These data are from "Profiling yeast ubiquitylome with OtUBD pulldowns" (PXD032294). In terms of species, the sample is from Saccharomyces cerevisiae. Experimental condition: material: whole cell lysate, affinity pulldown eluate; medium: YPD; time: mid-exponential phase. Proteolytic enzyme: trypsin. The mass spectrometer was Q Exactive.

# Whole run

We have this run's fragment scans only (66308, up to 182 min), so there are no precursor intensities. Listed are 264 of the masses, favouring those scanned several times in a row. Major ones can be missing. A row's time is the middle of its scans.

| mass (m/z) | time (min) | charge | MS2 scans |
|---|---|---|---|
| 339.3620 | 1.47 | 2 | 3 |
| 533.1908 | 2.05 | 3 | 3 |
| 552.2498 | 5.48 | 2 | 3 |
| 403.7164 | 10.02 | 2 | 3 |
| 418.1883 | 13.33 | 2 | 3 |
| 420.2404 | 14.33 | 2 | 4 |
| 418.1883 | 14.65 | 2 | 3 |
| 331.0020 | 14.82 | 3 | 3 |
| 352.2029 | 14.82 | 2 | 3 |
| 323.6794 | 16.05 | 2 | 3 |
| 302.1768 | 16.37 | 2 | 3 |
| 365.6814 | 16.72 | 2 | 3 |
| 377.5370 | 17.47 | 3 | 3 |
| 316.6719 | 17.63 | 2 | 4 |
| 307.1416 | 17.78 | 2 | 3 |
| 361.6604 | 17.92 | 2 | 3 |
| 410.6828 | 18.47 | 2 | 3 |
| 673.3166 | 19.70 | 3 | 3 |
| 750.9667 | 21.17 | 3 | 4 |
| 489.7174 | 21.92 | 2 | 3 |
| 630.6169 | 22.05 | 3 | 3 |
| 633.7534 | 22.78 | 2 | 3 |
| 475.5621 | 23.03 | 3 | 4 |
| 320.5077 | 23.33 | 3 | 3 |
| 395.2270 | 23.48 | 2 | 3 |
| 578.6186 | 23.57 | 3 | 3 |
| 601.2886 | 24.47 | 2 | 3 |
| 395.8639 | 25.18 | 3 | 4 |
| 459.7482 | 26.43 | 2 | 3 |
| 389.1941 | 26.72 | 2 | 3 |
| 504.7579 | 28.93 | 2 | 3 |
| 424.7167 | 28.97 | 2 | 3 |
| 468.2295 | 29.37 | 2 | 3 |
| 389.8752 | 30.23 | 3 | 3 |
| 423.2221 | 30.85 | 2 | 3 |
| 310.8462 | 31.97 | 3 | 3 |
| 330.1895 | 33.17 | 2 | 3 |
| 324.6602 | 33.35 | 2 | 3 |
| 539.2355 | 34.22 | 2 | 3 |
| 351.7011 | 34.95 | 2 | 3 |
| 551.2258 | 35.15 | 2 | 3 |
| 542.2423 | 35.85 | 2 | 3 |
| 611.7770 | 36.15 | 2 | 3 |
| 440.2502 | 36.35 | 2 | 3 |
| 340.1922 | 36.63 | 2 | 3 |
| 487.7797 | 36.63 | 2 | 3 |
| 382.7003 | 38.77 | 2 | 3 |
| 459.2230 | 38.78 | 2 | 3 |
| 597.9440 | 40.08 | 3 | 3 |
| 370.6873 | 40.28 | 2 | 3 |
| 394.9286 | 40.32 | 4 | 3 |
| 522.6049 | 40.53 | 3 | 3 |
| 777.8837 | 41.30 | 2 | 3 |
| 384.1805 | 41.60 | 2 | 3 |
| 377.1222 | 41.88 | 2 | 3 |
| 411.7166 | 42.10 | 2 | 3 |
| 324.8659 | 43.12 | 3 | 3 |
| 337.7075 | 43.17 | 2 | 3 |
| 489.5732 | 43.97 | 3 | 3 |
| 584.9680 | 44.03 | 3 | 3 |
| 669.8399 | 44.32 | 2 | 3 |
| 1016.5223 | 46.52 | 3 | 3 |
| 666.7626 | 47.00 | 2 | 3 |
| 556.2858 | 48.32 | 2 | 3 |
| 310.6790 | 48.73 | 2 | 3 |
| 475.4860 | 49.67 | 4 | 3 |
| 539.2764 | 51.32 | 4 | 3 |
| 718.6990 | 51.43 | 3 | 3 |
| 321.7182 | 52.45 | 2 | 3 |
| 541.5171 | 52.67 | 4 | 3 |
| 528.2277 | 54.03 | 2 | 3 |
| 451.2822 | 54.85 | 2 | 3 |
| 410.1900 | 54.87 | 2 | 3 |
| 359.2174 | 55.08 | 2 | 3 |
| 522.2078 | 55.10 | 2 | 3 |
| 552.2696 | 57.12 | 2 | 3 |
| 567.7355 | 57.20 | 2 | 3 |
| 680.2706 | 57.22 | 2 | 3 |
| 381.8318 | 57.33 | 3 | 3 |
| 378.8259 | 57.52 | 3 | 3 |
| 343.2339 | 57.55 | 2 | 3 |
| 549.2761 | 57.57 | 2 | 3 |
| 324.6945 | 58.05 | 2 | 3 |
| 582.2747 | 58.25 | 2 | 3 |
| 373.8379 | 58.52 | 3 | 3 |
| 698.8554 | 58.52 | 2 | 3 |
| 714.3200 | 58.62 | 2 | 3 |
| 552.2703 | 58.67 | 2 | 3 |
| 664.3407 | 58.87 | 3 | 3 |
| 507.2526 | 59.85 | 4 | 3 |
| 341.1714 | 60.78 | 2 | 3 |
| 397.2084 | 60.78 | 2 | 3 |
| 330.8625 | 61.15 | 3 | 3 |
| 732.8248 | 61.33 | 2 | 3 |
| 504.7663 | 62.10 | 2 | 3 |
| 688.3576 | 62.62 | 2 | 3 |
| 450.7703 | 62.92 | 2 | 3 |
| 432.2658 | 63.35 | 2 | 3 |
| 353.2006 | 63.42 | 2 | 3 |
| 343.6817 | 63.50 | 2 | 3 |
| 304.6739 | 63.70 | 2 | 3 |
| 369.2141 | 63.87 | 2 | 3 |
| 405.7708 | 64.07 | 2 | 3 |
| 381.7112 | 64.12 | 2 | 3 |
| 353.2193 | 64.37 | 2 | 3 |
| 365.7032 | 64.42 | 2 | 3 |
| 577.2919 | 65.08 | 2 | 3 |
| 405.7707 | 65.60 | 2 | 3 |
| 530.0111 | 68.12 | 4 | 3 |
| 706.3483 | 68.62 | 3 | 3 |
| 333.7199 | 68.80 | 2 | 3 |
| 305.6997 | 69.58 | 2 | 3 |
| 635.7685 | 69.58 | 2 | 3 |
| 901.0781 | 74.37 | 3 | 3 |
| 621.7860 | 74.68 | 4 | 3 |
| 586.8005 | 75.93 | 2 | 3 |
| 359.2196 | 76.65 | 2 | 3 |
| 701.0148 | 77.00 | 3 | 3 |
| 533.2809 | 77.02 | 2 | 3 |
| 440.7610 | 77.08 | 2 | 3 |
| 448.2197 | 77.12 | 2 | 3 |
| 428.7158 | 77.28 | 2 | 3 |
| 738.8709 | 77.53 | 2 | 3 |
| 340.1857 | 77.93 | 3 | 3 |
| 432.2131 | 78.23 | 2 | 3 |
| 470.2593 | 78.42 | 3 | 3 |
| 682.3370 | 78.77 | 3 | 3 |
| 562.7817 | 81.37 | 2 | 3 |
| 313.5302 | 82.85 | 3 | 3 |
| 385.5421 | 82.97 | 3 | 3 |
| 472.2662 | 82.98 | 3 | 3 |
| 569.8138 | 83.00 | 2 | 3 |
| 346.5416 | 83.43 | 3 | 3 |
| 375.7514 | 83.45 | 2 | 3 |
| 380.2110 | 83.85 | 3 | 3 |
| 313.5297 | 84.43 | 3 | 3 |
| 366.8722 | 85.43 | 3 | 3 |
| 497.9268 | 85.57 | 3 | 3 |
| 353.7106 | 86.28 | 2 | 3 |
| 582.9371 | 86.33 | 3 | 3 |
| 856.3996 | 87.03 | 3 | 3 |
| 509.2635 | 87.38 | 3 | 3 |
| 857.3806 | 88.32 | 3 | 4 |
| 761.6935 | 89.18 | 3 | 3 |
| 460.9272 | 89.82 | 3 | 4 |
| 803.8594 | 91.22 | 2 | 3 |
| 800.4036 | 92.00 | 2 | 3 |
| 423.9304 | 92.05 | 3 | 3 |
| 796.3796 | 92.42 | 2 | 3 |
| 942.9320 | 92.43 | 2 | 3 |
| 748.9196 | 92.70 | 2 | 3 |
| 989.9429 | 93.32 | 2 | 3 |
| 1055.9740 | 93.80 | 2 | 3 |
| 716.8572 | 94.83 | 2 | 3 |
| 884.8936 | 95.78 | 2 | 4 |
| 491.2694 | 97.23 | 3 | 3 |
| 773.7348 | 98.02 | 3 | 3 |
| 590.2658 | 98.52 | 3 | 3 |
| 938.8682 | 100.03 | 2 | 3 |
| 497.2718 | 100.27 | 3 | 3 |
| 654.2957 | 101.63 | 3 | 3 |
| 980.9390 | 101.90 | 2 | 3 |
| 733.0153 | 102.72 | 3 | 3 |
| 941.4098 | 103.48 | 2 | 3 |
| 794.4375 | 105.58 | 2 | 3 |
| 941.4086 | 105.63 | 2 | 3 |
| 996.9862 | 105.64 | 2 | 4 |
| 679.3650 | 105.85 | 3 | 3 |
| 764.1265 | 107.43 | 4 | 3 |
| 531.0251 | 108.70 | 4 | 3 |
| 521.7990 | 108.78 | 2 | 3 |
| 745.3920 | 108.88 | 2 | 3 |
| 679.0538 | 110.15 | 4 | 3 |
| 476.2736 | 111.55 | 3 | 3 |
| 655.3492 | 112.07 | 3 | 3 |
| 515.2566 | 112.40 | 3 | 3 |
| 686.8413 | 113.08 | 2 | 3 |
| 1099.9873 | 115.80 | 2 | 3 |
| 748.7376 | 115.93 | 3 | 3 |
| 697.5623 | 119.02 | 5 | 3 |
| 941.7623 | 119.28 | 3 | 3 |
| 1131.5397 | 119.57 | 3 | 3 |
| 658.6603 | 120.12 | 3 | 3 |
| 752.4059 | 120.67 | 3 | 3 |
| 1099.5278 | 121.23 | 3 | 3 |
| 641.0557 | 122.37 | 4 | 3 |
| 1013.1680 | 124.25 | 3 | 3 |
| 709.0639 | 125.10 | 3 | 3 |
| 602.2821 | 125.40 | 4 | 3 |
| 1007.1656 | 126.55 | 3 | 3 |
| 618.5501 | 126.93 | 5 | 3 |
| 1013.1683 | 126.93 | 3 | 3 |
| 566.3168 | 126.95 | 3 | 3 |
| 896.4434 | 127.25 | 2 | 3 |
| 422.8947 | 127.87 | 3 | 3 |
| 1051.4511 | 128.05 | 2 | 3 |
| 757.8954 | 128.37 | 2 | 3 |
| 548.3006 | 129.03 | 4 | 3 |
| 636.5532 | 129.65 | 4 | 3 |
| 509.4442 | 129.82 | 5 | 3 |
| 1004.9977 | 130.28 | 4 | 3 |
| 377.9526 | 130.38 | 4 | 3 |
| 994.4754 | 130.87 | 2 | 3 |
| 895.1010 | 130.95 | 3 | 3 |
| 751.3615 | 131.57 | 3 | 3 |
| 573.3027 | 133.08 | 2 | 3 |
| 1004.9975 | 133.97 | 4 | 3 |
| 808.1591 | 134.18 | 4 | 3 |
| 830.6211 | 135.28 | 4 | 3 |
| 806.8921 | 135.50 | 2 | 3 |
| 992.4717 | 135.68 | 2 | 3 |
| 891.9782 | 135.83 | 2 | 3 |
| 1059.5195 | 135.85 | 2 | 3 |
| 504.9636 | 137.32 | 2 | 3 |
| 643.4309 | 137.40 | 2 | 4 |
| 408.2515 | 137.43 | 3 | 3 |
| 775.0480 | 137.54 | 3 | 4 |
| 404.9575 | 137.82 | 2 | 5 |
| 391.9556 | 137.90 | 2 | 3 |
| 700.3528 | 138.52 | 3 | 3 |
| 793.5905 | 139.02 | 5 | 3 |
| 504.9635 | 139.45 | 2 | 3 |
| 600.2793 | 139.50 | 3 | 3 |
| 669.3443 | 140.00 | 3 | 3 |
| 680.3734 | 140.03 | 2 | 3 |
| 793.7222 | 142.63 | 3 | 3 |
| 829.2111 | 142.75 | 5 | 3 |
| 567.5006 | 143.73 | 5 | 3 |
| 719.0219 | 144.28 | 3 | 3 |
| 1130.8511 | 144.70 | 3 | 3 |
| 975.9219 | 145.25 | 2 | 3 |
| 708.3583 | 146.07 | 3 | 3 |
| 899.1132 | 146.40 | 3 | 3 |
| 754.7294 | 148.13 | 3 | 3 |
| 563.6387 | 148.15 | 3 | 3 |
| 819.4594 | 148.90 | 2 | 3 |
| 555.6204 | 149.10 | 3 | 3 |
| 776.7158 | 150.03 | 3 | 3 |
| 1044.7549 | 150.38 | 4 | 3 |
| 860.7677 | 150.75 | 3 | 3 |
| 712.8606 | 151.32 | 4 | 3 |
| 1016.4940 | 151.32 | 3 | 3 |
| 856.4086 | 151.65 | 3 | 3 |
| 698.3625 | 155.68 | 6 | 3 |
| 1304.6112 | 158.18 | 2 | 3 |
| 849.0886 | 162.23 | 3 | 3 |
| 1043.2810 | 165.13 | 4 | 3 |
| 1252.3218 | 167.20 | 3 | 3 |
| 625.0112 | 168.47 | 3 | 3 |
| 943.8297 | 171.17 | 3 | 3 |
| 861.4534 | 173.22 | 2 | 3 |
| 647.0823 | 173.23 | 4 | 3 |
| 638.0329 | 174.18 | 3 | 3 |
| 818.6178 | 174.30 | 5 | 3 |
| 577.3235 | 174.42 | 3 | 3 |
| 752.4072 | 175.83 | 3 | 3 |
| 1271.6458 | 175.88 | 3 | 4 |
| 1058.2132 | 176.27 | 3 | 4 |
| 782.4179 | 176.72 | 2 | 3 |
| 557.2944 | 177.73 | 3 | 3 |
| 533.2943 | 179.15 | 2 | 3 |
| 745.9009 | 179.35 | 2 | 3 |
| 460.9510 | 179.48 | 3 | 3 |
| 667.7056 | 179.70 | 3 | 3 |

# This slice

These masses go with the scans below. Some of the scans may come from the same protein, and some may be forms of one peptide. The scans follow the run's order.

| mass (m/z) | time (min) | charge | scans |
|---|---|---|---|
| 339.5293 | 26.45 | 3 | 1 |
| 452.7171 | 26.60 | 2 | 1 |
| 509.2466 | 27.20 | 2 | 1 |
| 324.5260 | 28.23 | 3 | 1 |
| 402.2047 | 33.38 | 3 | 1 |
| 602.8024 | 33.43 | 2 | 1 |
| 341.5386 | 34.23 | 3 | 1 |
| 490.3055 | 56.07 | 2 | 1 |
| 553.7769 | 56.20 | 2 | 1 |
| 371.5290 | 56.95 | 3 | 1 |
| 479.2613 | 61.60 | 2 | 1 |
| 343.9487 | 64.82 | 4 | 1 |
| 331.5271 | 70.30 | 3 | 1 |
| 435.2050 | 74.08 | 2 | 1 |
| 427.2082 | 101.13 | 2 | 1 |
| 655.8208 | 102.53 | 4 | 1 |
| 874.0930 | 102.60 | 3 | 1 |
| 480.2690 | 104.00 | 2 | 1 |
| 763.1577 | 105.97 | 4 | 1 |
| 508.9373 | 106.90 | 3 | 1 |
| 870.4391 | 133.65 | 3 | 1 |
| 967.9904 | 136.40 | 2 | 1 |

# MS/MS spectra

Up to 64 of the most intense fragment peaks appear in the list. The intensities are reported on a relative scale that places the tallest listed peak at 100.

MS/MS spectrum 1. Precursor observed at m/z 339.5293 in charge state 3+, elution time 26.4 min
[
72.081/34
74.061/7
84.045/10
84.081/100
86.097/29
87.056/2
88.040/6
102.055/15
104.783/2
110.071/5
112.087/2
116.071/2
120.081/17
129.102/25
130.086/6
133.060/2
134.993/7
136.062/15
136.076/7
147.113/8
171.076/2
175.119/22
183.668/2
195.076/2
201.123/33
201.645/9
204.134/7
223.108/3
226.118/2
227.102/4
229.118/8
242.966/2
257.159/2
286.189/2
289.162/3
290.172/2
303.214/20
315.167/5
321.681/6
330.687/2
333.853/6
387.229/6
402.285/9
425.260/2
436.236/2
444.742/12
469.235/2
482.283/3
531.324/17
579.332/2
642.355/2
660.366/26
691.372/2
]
Ions assigned: 175.119 (y1 +R), 303.214 (y2 +K), 402.285 (y3 +V), 201.645 (y3++), 531.324 (y4 +E), 660.366 (y5 +E), 330.687 (y5++), 387.229 (y6++ +L), 444.742 (y7++ +D), 286.189 (y2-NH3), 257.159 (y4-H2O++), 642.355 (y5-H2O), 321.681 (y5-H2O++), 226.118 (b2-H2O), 227.102 (b2-NH3), 333.853 (p-NH3+++), 201.123 (internal DL-CO), 229.118 (internal DL), 72.081 (Imm-V), 84.045 (Imm-E-H2O), 84.081 (Imm-K-NH3), 86.097 (Imm-L/I), 88.040 (Imm-D), 102.055 (Imm-E), 112.087 (Imm-R-NH3)
Suggested sequence: KDLEEVKR
Conf.: 99%
From: Signal recognition particle subunit SEC65 (SEC65, P29478)

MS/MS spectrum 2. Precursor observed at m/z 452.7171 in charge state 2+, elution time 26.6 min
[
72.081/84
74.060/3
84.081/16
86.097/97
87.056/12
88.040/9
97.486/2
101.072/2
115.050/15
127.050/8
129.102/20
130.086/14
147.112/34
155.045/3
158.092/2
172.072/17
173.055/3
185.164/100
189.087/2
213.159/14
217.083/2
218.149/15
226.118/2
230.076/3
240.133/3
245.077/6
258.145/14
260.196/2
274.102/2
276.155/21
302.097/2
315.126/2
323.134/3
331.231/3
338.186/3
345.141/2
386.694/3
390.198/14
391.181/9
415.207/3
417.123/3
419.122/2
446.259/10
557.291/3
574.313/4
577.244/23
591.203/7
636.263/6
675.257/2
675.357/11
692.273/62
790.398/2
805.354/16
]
Ions assigned: 147.112 (y1 +K), 276.155 (y2 +E), 391.181 (y3 +D), 577.244 (y5 +GE), 692.273 (y6 +D), 805.354 (y7 +I), 213.159 (b2 +VI), 129.102 (y1-H2O), 130.086 (y1-NH3), 258.145 (y2-H2O), 185.164 (a2), 173.055 (internal DG), 217.083 (internal ED-CO), 245.077 (internal ED), 302.097 (internal DGE), 417.123 (internal DGED), 72.081 (Imm-V), 84.081 (Imm-K-NH3), 86.097 (Imm-L/I), 88.040 (Imm-D)
Suggested sequence: VIDGEDEK
Conf.: 99%
From: Serine--tRNA ligase, cytoplasmic (SES1, P07284)

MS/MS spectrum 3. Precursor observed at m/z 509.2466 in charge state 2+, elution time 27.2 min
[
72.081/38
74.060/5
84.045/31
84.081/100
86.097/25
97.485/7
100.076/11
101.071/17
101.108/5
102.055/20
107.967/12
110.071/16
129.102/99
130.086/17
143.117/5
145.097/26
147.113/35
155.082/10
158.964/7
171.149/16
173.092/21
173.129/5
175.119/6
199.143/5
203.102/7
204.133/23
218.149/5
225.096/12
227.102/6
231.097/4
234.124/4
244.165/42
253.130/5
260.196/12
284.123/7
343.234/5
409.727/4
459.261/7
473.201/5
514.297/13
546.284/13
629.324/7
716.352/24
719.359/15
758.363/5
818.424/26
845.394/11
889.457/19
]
Ions assigned: 147.113 (y1 +K), 244.165 (y2 +P), 343.234 (y3 +V), 514.297 (y5 +GN), 629.324 (y6 +D), 716.352 (y7 +S), 845.394 (y8 +E), 173.092 (b2 +AT), 129.102 (y1-H2O), 130.086 (y1-NH3), 155.082 (b2-H2O), 284.123 (b3-H2O), 145.097 (a2), 72.081 (Imm-V), 74.060 (Imm-T), 84.045 (Imm-E-H2O), 84.081 (Imm-K-NH3), 101.108 (Imm-K), 102.055 (Imm-E)
Suggested sequence: ATESDGNVPK
Conf.: 99%
From: Pre-mRNA polyadenylation factor FIP1 (FIP1, P45976)

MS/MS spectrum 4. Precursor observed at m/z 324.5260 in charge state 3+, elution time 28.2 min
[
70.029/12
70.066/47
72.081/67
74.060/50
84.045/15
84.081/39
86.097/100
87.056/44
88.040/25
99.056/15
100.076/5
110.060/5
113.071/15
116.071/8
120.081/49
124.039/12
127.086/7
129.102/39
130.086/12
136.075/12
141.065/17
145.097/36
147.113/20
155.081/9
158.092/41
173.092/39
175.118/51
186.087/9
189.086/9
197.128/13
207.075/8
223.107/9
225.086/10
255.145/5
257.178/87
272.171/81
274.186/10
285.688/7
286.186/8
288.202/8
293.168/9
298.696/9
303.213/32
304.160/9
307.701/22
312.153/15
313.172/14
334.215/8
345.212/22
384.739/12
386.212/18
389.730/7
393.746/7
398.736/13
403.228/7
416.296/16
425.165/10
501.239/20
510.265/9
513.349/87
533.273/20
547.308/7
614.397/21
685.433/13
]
Ions assigned: 175.118 (y1 +R), 303.213 (y2 +K), 416.296 (y3 +I), 513.349 (y4 +P), 257.178 (y4++), 614.397 (y5 +T), 307.701 (y5++), 685.433 (y6 +A), 393.746 (y7++ +T), 186.087 (b2 +NA), 286.186 (y2-NH3), 298.696 (y5-H2O++), 334.215 (y6-H2O++), 384.739 (y7-H2O++), 87.056 (a1), 158.092 (a2), 145.097 (internal AT-CO), 155.081 (internal AT-H2O), 173.092 (internal AT), 70.066 (Imm-P), 74.060 (Imm-T), 84.081 (Imm-K-NH3), 86.097 (Imm-L/I)
Suggested sequence: NATATPIKR
Conf.: 99%
From: Phospholipid-transporting ATPase DRS2 (DRS2, P39524)

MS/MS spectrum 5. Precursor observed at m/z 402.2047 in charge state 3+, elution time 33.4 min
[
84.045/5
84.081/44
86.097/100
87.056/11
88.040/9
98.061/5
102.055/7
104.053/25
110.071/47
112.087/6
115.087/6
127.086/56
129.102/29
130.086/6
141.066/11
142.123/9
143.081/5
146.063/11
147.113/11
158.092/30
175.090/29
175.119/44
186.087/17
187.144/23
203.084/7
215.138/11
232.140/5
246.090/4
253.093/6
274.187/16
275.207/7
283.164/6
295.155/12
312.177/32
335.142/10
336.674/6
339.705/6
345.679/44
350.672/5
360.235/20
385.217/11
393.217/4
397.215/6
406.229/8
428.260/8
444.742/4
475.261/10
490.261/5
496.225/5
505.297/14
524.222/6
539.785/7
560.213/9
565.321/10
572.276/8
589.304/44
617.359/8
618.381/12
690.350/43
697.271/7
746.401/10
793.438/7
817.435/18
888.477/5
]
Ions assigned: 147.113 (y1 +K), 275.207 (y2 +K), 617.359 (y5 +NEV), 746.401 (y6 +E), 817.435 (y7 +A), 888.477 (y8 +A), 444.742 (y8++), 203.084 (b2 +AM), 129.102 (y1-H2O), 130.086 (y1-NH3), 175.090 (a2), 84.045 (Imm-E-H2O), 84.081 (Imm-K-NH3), 87.056 (Imm-N), 102.055 (Imm-E), 104.053 (Imm-M)
Suggested sequence: AMNAAENEVKK
Conf.: 90%
From: Sphingolipid C4-hydroxylase SUR2 (SUR2, P38992)

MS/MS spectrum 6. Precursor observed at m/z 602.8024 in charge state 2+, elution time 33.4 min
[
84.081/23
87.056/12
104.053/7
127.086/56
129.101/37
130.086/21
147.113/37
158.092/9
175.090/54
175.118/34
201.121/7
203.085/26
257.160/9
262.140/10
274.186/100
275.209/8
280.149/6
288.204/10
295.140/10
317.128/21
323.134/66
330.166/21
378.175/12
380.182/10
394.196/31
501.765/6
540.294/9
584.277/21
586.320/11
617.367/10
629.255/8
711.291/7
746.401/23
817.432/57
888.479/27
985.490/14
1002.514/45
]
Same neutral mass as scan 5, in a different charge state and at about the same time. Shared peaks include scan 5's b2, y1, y2, y5, y6, y7 and y8.
Ions assigned: 147.113 (y1 +K), 275.209 (y2 +K), 617.367 (y5 +NEV), 746.401 (y6 +E), 817.432 (y7 +A), 888.479 (y8 +A), 1002.514 (y9 +N), 501.765 (y9++), 203.085 (b2 +AM), 317.128 (b3 +N), 129.101 (y1-H2O), 130.086 (y1-NH3), 985.490 (y9-NH3), 175.090 (a2), 84.081 (Imm-K-NH3), 87.056 (Imm-N), 104.053 (Imm-M)
Suggested sequence: AMNAAENEVKK
Conf.: 99%
From: Sphingolipid C4-hydroxylase SUR2 (SUR2, P38992)

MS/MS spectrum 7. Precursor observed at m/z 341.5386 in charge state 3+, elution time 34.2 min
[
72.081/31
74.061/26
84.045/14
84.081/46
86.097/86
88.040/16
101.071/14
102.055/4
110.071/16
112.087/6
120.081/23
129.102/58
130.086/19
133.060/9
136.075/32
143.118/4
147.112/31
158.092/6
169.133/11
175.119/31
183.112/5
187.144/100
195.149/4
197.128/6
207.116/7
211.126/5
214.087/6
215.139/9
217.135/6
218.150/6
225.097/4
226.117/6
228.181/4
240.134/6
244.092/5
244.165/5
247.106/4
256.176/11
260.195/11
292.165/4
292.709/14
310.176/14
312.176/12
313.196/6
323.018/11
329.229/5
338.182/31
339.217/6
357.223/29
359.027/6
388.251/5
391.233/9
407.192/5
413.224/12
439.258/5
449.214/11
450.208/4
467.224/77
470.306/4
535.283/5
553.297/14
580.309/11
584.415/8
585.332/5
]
Ions assigned: 147.112 (y1 +K), 74.061 (y1++), 310.176 (y2 +Y), 553.297 (y4 +DK), 256.176 (b2 +RV), 357.223 (b3 +T), 470.306 (b4 +I), 585.332 (b5 +D), 129.102 (y1-H2O), 130.086 (y1-NH3), 292.165 (y2-H2O), 211.126 (y3-NH3++), 535.283 (y4-H2O), 120.081 (b2-NH3++), 228.181 (a2), 329.229 (a3), 407.192 (internal DKY), 72.081 (Imm-V), 84.081 (Imm-K-NH3), 86.097 (Imm-L/I), 88.040 (Imm-D), 112.087 (Imm-R-NH3), 136.075 (Imm-Y)
Suggested sequence: RVTIDKYK
Conf.: 99%
From: Sphingolipid C4-hydroxylase SUR2 (SUR2, P38992)

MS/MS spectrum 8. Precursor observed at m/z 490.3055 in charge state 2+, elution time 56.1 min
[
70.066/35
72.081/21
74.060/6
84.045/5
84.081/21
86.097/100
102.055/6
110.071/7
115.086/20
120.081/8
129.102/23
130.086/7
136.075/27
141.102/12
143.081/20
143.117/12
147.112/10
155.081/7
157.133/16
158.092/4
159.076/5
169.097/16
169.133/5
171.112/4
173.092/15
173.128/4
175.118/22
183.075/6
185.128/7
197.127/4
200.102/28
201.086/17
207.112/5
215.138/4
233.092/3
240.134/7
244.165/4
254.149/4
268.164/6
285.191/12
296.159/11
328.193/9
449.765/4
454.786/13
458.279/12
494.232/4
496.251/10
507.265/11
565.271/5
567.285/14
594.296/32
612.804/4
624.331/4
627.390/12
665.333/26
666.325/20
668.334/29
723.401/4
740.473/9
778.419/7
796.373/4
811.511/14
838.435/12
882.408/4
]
Ions assigned: 147.112 (y1 +K), 244.165 (y2 +P), 627.390 (y5 +NLR), 740.473 (y6 +I), 811.511 (y7 +A), 454.786 (y8++ +P), 169.097 (b2 +AP), 240.134 (b3 +A), 129.102 (y1-H2O), 130.086 (y1-NH3), 141.102 (a2), 70.066 (Imm-P), 84.081 (Imm-K-NH3), 86.097 (Imm-L/I)
Suggested sequence: APAINLRPK
Conf.: 99%
From: Sphingolipid C4-hydroxylase SUR2 (SUR2, P38992)
Further peaks fit a co-eluting peptide: EALASGQFR (2+, m/z 489.75): 175.118 (y1), 201.086 (b2), 507.265 (y4), 594.296 (y5), 665.333 (y6), 778.419 (y7)

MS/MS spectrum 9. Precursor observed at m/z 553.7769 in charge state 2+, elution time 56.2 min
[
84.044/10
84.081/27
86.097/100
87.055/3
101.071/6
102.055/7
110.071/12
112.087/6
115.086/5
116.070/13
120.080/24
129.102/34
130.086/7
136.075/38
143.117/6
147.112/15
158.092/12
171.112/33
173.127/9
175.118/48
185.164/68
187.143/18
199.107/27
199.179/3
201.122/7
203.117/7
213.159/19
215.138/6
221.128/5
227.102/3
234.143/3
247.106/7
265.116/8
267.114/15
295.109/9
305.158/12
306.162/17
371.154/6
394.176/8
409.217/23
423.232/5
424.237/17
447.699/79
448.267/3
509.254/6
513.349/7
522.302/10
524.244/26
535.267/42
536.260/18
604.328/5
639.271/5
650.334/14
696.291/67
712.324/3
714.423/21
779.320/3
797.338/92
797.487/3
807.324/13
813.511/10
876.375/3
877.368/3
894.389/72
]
Ions assigned: 175.118 (y1 +R), 409.217 (y3 +AY), 524.244 (y4 +D), 639.271 (y5 +D), 696.291 (y6 +G), 797.338 (y7 +T), 894.389 (y8 +P), 447.699 (y8++), 213.159 (b2 +VL), 158.092 (y1-NH3), 876.375 (y8-H2O), 877.368 (y8-NH3), 185.164 (a2), 171.112 (internal PT-CO), 199.107 (internal PT), 371.154 (internal PTGD), 86.097 (Imm-L/I), 112.087 (Imm-R-NH3), 136.075 (Imm-Y)
Suggested sequence: VLPTGDDAYR
Conf.: 99%
From: RNA-binding protein NAB6 (NAB6, Q03735)

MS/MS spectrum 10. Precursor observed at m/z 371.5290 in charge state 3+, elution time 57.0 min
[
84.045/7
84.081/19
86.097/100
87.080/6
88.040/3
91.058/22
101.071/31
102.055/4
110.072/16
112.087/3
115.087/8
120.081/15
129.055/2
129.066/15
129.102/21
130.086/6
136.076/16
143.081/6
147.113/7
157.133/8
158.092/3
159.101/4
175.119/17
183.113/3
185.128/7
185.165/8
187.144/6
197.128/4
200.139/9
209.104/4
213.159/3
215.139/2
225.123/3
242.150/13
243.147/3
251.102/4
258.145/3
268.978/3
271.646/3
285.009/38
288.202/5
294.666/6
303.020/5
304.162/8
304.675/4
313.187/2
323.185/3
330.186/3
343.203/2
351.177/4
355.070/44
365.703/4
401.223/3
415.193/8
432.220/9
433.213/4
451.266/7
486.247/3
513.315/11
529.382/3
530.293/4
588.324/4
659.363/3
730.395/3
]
Ions assigned: 175.119 (y1 +R), 304.162 (y2 +E), 432.220 (y3 +Q), 158.092 (y1-NH3), 415.193 (y3-NH3), 84.045 (Imm-E-H2O), 84.081 (Imm-K-NH3), 86.097 (Imm-L/I), 101.071 (Imm-Q), 102.055 (Imm-E), 112.087 (Imm-R-NH3), 120.081 (Imm-F), 136.076 (Imm-Y)
Suggested sequence: YKEFLQER
Conf.: 90%
From: Sphingolipid C4-hydroxylase SUR2 (SUR2, P38992)

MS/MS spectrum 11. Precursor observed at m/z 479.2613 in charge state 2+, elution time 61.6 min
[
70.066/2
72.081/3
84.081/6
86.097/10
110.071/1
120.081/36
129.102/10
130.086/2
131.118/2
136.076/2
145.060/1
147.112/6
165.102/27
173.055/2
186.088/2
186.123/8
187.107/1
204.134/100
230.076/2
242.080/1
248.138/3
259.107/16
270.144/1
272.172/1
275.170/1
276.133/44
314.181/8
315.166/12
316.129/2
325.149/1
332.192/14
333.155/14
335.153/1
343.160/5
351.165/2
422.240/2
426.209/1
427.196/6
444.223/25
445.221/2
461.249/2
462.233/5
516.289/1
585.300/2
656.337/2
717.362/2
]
Ions assigned: -
Suggested sequence: no confident match

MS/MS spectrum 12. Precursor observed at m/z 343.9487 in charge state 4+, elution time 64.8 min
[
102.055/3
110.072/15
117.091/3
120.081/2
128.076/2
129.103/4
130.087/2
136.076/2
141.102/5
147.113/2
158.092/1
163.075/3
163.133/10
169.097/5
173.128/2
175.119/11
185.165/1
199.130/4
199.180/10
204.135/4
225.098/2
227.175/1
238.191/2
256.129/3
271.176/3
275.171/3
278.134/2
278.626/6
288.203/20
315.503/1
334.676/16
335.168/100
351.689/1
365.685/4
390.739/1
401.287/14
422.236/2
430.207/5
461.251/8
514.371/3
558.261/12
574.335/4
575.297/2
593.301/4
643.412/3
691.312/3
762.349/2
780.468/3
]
Ions assigned: 175.119 (y1 +R), 288.203 (y2 +L), 401.287 (y3 +L), 514.371 (y4 +I), 643.412 (y5 +E), 780.468 (y6 +H), 390.739 (y6++), 169.097 (b2 +PA), 256.129 (b3 +S), 593.301 (b6 +LSH), 365.685 (b7++ +H), 430.207 (b8++ +E), 158.092 (y1-NH3), 271.176 (y2-NH3), 575.297 (b6-H2O), 141.102 (a2), 102.055 (Imm-E), 110.072 (Imm-H)
Suggested sequence: PASLSHHEILLR
Conf.: 99%
From: Serine--tRNA ligase, cytoplasmic (SES1, P07284)

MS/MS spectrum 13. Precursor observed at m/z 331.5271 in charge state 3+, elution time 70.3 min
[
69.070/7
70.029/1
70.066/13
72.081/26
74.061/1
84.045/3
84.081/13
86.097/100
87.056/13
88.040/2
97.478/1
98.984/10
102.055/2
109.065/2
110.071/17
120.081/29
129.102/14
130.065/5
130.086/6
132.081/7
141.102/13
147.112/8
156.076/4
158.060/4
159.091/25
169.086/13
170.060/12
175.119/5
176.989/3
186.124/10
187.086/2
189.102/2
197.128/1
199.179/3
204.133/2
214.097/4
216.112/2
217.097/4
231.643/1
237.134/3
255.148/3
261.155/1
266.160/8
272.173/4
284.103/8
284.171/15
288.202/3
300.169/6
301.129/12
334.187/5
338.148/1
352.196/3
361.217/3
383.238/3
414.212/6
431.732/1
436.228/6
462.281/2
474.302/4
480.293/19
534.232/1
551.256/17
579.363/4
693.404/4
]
Ions assigned: 147.112 (y1 +K), 74.061 (y1++), 284.171 (y2 +H), 383.238 (y3 +V), 480.293 (y4 +P), 579.363 (y5 +V), 693.404 (y6 +N), 300.169 (b2 +IW), 414.212 (b3 +N), 129.102 (y1-H2O), 130.086 (y1-NH3), 266.160 (y2-H2O), 462.281 (y4-H2O), 431.732 (y7-NH3++), 272.173 (a2), 197.128 (internal VP), 237.134 (internal VH), 301.129 (internal WN), 334.187 (internal PVH), 70.066 (Imm-P), 72.081 (Imm-V), 84.081 (Imm-K-NH3), 86.097 (Imm-L/I), 87.056 (Imm-N), 110.071 (Imm-H), 159.091 (Imm-W)
Suggested sequence: IWNVPVHK
Conf.: 99%
From: Sterol O-acyltransferase 1 (ARE1, P25628)

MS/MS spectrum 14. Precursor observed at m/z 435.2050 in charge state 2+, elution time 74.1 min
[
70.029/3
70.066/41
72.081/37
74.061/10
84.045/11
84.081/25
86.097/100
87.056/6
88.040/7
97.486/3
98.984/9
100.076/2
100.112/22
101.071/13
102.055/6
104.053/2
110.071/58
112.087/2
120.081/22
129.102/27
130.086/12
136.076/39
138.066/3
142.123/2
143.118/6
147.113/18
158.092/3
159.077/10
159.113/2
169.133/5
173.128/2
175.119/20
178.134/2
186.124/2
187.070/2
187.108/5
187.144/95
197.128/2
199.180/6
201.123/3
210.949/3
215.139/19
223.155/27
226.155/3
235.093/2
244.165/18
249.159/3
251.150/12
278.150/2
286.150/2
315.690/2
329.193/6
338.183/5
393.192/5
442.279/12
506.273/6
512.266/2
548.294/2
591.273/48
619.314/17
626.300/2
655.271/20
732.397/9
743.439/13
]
Ions assigned: 175.119 (y1 +R), 393.192 (y3 +AM(+15.99)), 506.273 (y4 +L), 655.271 (y5 +C(+45.99)), 215.139 (b2 +TL), 158.092 (y1-NH3), 329.193 (y3-CH4SO), 442.279 (y4-CH4SO), 591.273 (y5-CH4SO), 197.128 (b2-H2O), 74.061 (a1), 187.144 (a2), 86.097 (Imm-L/I), 104.053 (Imm-M), 112.087 (Imm-R-NH3)
Suggested sequence: TLC(+45.99)LAM(+15.99)R
Conf.: 98%
From: Phospholipid-transporting ATPase DRS2 (DRS2, P39524)

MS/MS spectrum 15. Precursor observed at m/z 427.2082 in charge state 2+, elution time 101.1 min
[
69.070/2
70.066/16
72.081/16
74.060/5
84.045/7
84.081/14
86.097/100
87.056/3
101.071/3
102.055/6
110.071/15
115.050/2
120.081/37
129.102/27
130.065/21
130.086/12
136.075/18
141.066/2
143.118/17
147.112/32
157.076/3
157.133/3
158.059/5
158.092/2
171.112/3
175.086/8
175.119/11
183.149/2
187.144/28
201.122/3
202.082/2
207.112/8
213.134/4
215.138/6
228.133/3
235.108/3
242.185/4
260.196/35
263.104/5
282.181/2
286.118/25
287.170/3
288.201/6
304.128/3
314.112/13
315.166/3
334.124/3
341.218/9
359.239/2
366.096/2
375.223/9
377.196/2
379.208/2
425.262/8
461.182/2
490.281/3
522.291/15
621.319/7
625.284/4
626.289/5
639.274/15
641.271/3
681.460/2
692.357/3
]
Compared with scan 14, this peptide measures about 15.99 Da lighter. Shared peaks include scan 14's b2 and y1. Shifted by that mass: that scan's y3 to 377.196, y4 to 490.281, y5 to 639.274.
Ions assigned: 175.119 (y1 +R), 377.196 (y3 +AM), 490.281 (y4 +L), 639.274 (y5 +C(+45.99)), 215.138 (b2 +TL), 158.092 (y1-NH3), 74.060 (a1), 187.144 (a2), 334.124 (internal C(+45.99)LA), 86.097 (Imm-L/I)
Suggested sequence: TLC(+45.99)LAMR
Conf.: 95%
From: Phospholipid-transporting ATPase DRS2 (DRS2, P39524)

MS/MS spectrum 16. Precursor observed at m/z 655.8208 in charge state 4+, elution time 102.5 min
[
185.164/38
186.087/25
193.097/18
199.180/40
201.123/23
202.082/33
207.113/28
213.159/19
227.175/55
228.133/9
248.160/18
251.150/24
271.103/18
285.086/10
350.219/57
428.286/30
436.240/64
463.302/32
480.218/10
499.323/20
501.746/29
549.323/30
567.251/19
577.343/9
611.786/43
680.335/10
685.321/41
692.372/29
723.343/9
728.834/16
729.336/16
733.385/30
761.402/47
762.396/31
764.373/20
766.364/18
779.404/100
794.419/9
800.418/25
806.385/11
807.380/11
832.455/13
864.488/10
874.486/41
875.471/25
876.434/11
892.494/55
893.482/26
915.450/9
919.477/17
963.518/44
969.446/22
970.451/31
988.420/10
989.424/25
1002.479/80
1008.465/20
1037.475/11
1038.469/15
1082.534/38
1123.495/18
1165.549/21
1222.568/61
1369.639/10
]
Ions assigned: 248.160 (y2 +TK), 436.240 (y4 +ST), 549.323 (y5 +I), 800.418 (y7 +NH), 915.450 (y8 +D), 1002.479 (y9 +S), 501.746 (y9++), 1165.549 (y10 +Y), 1222.568 (y11 +G), 611.786 (y11++), 1369.639 (y12 +F), 685.321 (y12++), 728.834 (y13++ +S), 213.159 (b2 +VI), 350.219 (b3 +H), 463.302 (b4 +I), 577.343 (b5 +N), 692.372 (b6 +D), 779.404 (b7 +S), 892.494 (b8 +L), 963.518 (b9 +A), 761.402 (b7-H2O), 874.486 (b8-H2O), 875.471 (b8-NH3), 185.164 (a2), 864.488 (a8), 186.087 (internal AN), 201.123 (internal SL), 202.082 (internal NS), 228.133 (internal IN), 251.150 (internal IH), 480.218 (internal HIND), 729.336 (y13++ isotope)
Suggested sequence: VIHINDSLANSSFGYSDNHISTTK
Conf.: 99%
From: Phospholipid-transporting ATPase DRS2 (DRS2, P39524)

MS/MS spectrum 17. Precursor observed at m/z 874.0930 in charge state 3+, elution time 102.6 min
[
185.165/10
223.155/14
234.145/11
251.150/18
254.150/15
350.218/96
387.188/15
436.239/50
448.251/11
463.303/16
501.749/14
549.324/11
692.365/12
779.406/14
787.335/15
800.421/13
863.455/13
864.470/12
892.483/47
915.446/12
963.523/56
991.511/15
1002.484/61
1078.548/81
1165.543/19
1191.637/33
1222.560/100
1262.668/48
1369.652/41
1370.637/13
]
Same neutral mass as scan 16, at another charge and at about the same time. Recurring here: that scan's y5, y7, y8, y9, y9++, y10, y11 and y12.
Ions assigned: 436.239 (y4), 549.324 (y5 +I), 800.421 (y7 +NH), 915.446 (y8 +D), 1002.484 (y9 +S), 501.749 (y9++), 1165.543 (y10 +Y), 1222.560 (y11 +G), 1369.652 (y12 +F), 350.218 (b3 +VIH), 463.303 (b4 +I), 692.365 (b6 +ND), 779.406 (b7 +S), 892.483 (b8 +L), 963.523 (b9 +A), 185.165 (a2), 223.155 (internal IH-CO), 251.150 (internal IH), 387.188 (internal DSLA)
Suggested sequence: VIHINDSLANSSFGYSDNHISTTK
Conf.: 99%
From: Phospholipid-transporting ATPase DRS2 (DRS2, P39524)

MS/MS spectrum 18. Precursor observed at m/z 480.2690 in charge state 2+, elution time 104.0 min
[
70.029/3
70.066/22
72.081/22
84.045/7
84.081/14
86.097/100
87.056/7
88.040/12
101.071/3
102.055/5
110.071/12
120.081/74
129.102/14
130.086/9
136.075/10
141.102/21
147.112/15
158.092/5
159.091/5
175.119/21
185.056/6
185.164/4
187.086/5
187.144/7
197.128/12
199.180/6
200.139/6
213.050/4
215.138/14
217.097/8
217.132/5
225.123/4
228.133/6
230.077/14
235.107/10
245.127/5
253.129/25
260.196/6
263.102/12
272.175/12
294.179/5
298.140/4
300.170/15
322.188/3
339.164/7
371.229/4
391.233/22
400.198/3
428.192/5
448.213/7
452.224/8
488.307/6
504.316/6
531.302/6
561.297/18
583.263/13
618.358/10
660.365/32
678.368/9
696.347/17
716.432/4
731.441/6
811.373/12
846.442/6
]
Ions assigned: 175.119 (y1 +R), 448.213 (y4 +TGD), 561.297 (y5 +L), 660.365 (y6 +V), 846.442 (y7 +W), 300.170 (b2 +IW), 158.092 (y1-NH3), 272.175 (a2), 371.229 (internal VLTG), 72.081 (Imm-V), 86.097 (Imm-L/I), 88.040 (Imm-D), 159.091 (Imm-W)
Suggested sequence: IWVLTGDR
Conf.: 99%
From: Phospholipid-transporting ATPase DRS2 (DRS2, P39524)
Further peaks fit a co-eluting peptide: FDLMNYR (2+, m/z 479.73): 263.102 (b2), 452.224 (y3), 583.263 (y4), 696.347 (y5), 811.373 (y6)

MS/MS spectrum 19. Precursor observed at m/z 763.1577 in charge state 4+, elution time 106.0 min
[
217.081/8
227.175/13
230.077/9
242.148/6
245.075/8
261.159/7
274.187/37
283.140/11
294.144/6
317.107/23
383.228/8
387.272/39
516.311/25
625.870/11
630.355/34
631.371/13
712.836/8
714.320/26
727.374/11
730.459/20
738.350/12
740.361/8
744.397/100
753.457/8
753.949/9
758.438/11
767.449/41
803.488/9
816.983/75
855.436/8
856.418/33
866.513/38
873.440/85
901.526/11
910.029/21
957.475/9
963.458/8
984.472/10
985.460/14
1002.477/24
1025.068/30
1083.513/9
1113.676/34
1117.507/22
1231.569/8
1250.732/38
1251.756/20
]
Ions assigned: 274.187 (y2 +VR), 387.272 (y3 +L), 516.311 (y4 +E), 630.355 (y5 +N), 744.397 (y6 +N), 873.440 (y7 +E), 1002.477 (y8 +E), 1117.507 (y9 +D), 730.459 (b6), 901.526 (b8 +GN), 1113.676 (b10 +IV), 1250.732 (b11 +H), 625.870 (b11++), 767.449 (b14++ +PSV), 816.983 (b15++ +V), 866.513 (b16++ +V), 910.029 (b17++ +S), 727.374 (y6-NH3), 855.436 (y7-H2O), 856.418 (y7-NH3), 984.472 (y8-H2O), 985.460 (y8-NH3), 758.438 (b14-H2O++), 217.081 (internal DE-CO), 230.077 (internal ND), 245.075 (internal DE), 317.107 (internal SND), 383.228 (internal PSVV)
Suggested sequence: KKVFQVGNIVHPSVVVSNDEENNELVR
Conf.: 99%
From: Serine--tRNA ligase, cytoplasmic (SES1, P07284)

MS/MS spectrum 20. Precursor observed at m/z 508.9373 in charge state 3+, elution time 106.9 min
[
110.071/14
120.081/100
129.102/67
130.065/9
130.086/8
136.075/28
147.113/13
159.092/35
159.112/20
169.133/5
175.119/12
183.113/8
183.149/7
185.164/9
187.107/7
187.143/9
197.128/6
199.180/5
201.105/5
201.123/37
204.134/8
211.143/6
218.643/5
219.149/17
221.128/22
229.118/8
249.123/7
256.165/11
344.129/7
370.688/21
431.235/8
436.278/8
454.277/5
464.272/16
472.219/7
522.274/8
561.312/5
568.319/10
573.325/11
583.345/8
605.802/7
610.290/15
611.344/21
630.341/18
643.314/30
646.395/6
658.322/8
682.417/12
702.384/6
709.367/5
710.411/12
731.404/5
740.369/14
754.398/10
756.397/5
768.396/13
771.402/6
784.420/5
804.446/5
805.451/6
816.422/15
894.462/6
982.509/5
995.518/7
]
Ions assigned: 147.113 (y1 +K), 204.134 (y2 +G), 159.112 (y3++ +I), 454.277 (y4 +H), 568.319 (y5 +N), 754.398 (y6 +W), 982.509 (y8 +DI), 605.802 (y10++ +PM), 187.107 (b2 +SV), 658.322 (b6), 771.402 (b7 +I), 129.102 (y1-H2O), 130.086 (y1-NH3), 110.071 (Imm-H), 159.092 (Imm-W)
Suggested sequence: SVKPMDIWNHIGK
Conf.: 99%
From: Protein TMA108 (TMA108, P40462)

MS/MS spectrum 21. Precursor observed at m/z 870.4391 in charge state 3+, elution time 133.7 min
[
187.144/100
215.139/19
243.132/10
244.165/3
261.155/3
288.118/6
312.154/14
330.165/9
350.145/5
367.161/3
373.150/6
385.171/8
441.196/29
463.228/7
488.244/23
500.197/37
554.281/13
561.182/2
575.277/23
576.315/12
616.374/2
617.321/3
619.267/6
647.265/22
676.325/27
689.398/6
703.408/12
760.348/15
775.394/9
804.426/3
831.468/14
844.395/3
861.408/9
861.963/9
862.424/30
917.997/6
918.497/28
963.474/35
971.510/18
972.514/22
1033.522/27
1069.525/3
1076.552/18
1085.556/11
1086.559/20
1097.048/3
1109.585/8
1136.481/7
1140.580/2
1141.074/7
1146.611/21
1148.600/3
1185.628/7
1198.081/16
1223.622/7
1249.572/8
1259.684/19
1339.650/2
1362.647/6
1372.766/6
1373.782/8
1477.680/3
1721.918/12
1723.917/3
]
Ions assigned: 616.374 (y5), 703.408 (y6 +S), 831.468 (y8 +GA), 918.497 (y9 +S), 1033.522 (y10 +D), 1146.611 (y11 +I), 1259.684 (y12 +L), 1372.766 (y13 +L), 1721.918 (y16 +PDH), 917.997 (y17++ +L), 1097.048 (y20++ +NDE), 1140.580 (y21++ +S), 1198.081 (y22++ +D), 215.139 (b2 +TI), 330.165 (b3 +D), 619.267 (b11++), 804.426 (y15-NH3++), 312.154 (b3-H2O), 187.144 (a2), 350.145 (internal PDH), 463.228 (internal LPDH), 576.315 (internal PDHLL), 689.398 (internal PDHLLI)
Suggested sequence: TIDSNDELPDHLLIDSGASQTLVR
Conf.: 99%
From: Transposon Ty2-GR1 Gag-Pol polyprotein (TY2B-GR1, Q12337) (or a close relative)

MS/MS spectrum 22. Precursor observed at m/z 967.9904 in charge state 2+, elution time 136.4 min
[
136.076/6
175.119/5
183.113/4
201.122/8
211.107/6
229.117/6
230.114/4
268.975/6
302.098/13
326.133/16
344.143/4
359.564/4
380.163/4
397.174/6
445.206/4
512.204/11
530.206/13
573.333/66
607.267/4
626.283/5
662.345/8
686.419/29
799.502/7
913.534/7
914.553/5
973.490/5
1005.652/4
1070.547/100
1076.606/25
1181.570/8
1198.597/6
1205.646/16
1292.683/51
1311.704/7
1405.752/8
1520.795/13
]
Ions assigned: 175.119 (y1 +R), 573.333 (y5), 686.419 (y6 +L), 799.502 (y7 +I), 913.534 (y8 +N), 1076.606 (y9 +Y), 1205.646 (y10 +E), 1292.683 (y11 +S), 1405.752 (y12 +I), 1520.795 (y13 +D), 229.117 (b2 +EV), 344.143 (b3 +D), 530.206 (b5 +AD), 211.107 (b2-H2O), 326.133 (b3-H2O), 397.174 (b4-H2O), 512.204 (b5-H2O), 201.122 (a2), 302.098 (internal DAD), 136.076 (Imm-Y)
Suggested sequence: EVDADISEYNILPSTIR
Conf.: 99%
From: Transposon Ty2-GR1 Gag-Pol polyprotein (TY2B-GR1, Q12337) (or a close relative)

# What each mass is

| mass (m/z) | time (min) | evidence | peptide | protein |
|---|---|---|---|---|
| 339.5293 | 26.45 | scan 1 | KDLEEVKR | SEC65 |
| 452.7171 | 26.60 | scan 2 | VIDGEDEK | SES1 |
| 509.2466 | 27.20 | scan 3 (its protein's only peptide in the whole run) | ATESDGNVPK | FIP1 (rests on one peptide) |
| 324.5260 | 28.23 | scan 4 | NATATPIKR | DRS2 |
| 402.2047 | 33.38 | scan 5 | AMNAAENEVKK | SUR2 |
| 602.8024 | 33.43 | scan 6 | AMNAAENEVKK | SUR2 |
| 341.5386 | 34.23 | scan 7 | RVTIDKYK | SUR2 |
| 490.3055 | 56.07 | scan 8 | APAINLRPK | SUR2 |
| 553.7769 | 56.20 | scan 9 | VLPTGDDAYR | NAB6 |
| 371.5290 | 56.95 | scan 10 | YKEFLQER | SUR2 |
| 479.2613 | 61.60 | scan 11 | no label | - |
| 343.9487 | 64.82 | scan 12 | PASLSHHEILLR | SES1 |
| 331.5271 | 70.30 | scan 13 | IWNVPVHK | ARE1 |
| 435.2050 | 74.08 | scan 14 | TLC(+45.99)LAM(+15.99)R | DRS2 |
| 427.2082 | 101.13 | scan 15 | TLC(+45.99)LAMR | DRS2 |
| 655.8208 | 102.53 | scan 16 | VIHINDSLANSSFGYSDNHISTTK | DRS2 |
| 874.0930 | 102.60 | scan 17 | VIHINDSLANSSFGYSDNHISTTK | DRS2 |
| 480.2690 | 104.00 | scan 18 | IWVLTGDR | DRS2 |
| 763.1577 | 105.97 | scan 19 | KKVFQVGNIVHPSVVVSNDEENNELVR | SES1 |
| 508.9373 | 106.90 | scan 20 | SVKPMDIWNHIGK | TMA108 |
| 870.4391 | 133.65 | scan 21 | TIDSNDELPDHLLIDSGASQTLVR | TY2B-GR1 (or a close relative) |
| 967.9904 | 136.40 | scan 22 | EVDADISEYNILPSTIR | TY2B-GR1 (or a close relative) |

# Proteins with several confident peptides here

- Scans 2, 12 and 19: 3 peptides of Serine--tRNA ligase, cytoplasmic (SES1, P07284). These scans cover residues 103-129, 149-160 and 234-241 of its 462 residues.
- Scans 4, 14, 15, 16, 17 and 18: 4 peptides of Phospholipid-transporting ATPase DRS2 (DRS2, P39524). These scans cover residues 184-207, 429-437, 756-762 and 831-838 of its 1355 residues.
- Scans 5, 6, 7, 8 and 10: 4 peptides of Sphingolipid C4-hydroxylase SUR2 (SUR2, P38992). These scans cover residues 31-39, 311-324 and 337-347 of its 349 residues.
- Scans 21 and 22: 2 peptides of Transposon Ty2-GR1 Gag-Pol polyprotein (TY2B-GR1, Q12337). These scans cover residues 443-466 and 974-990 of its 1770 residues. Each could also come from a close relative.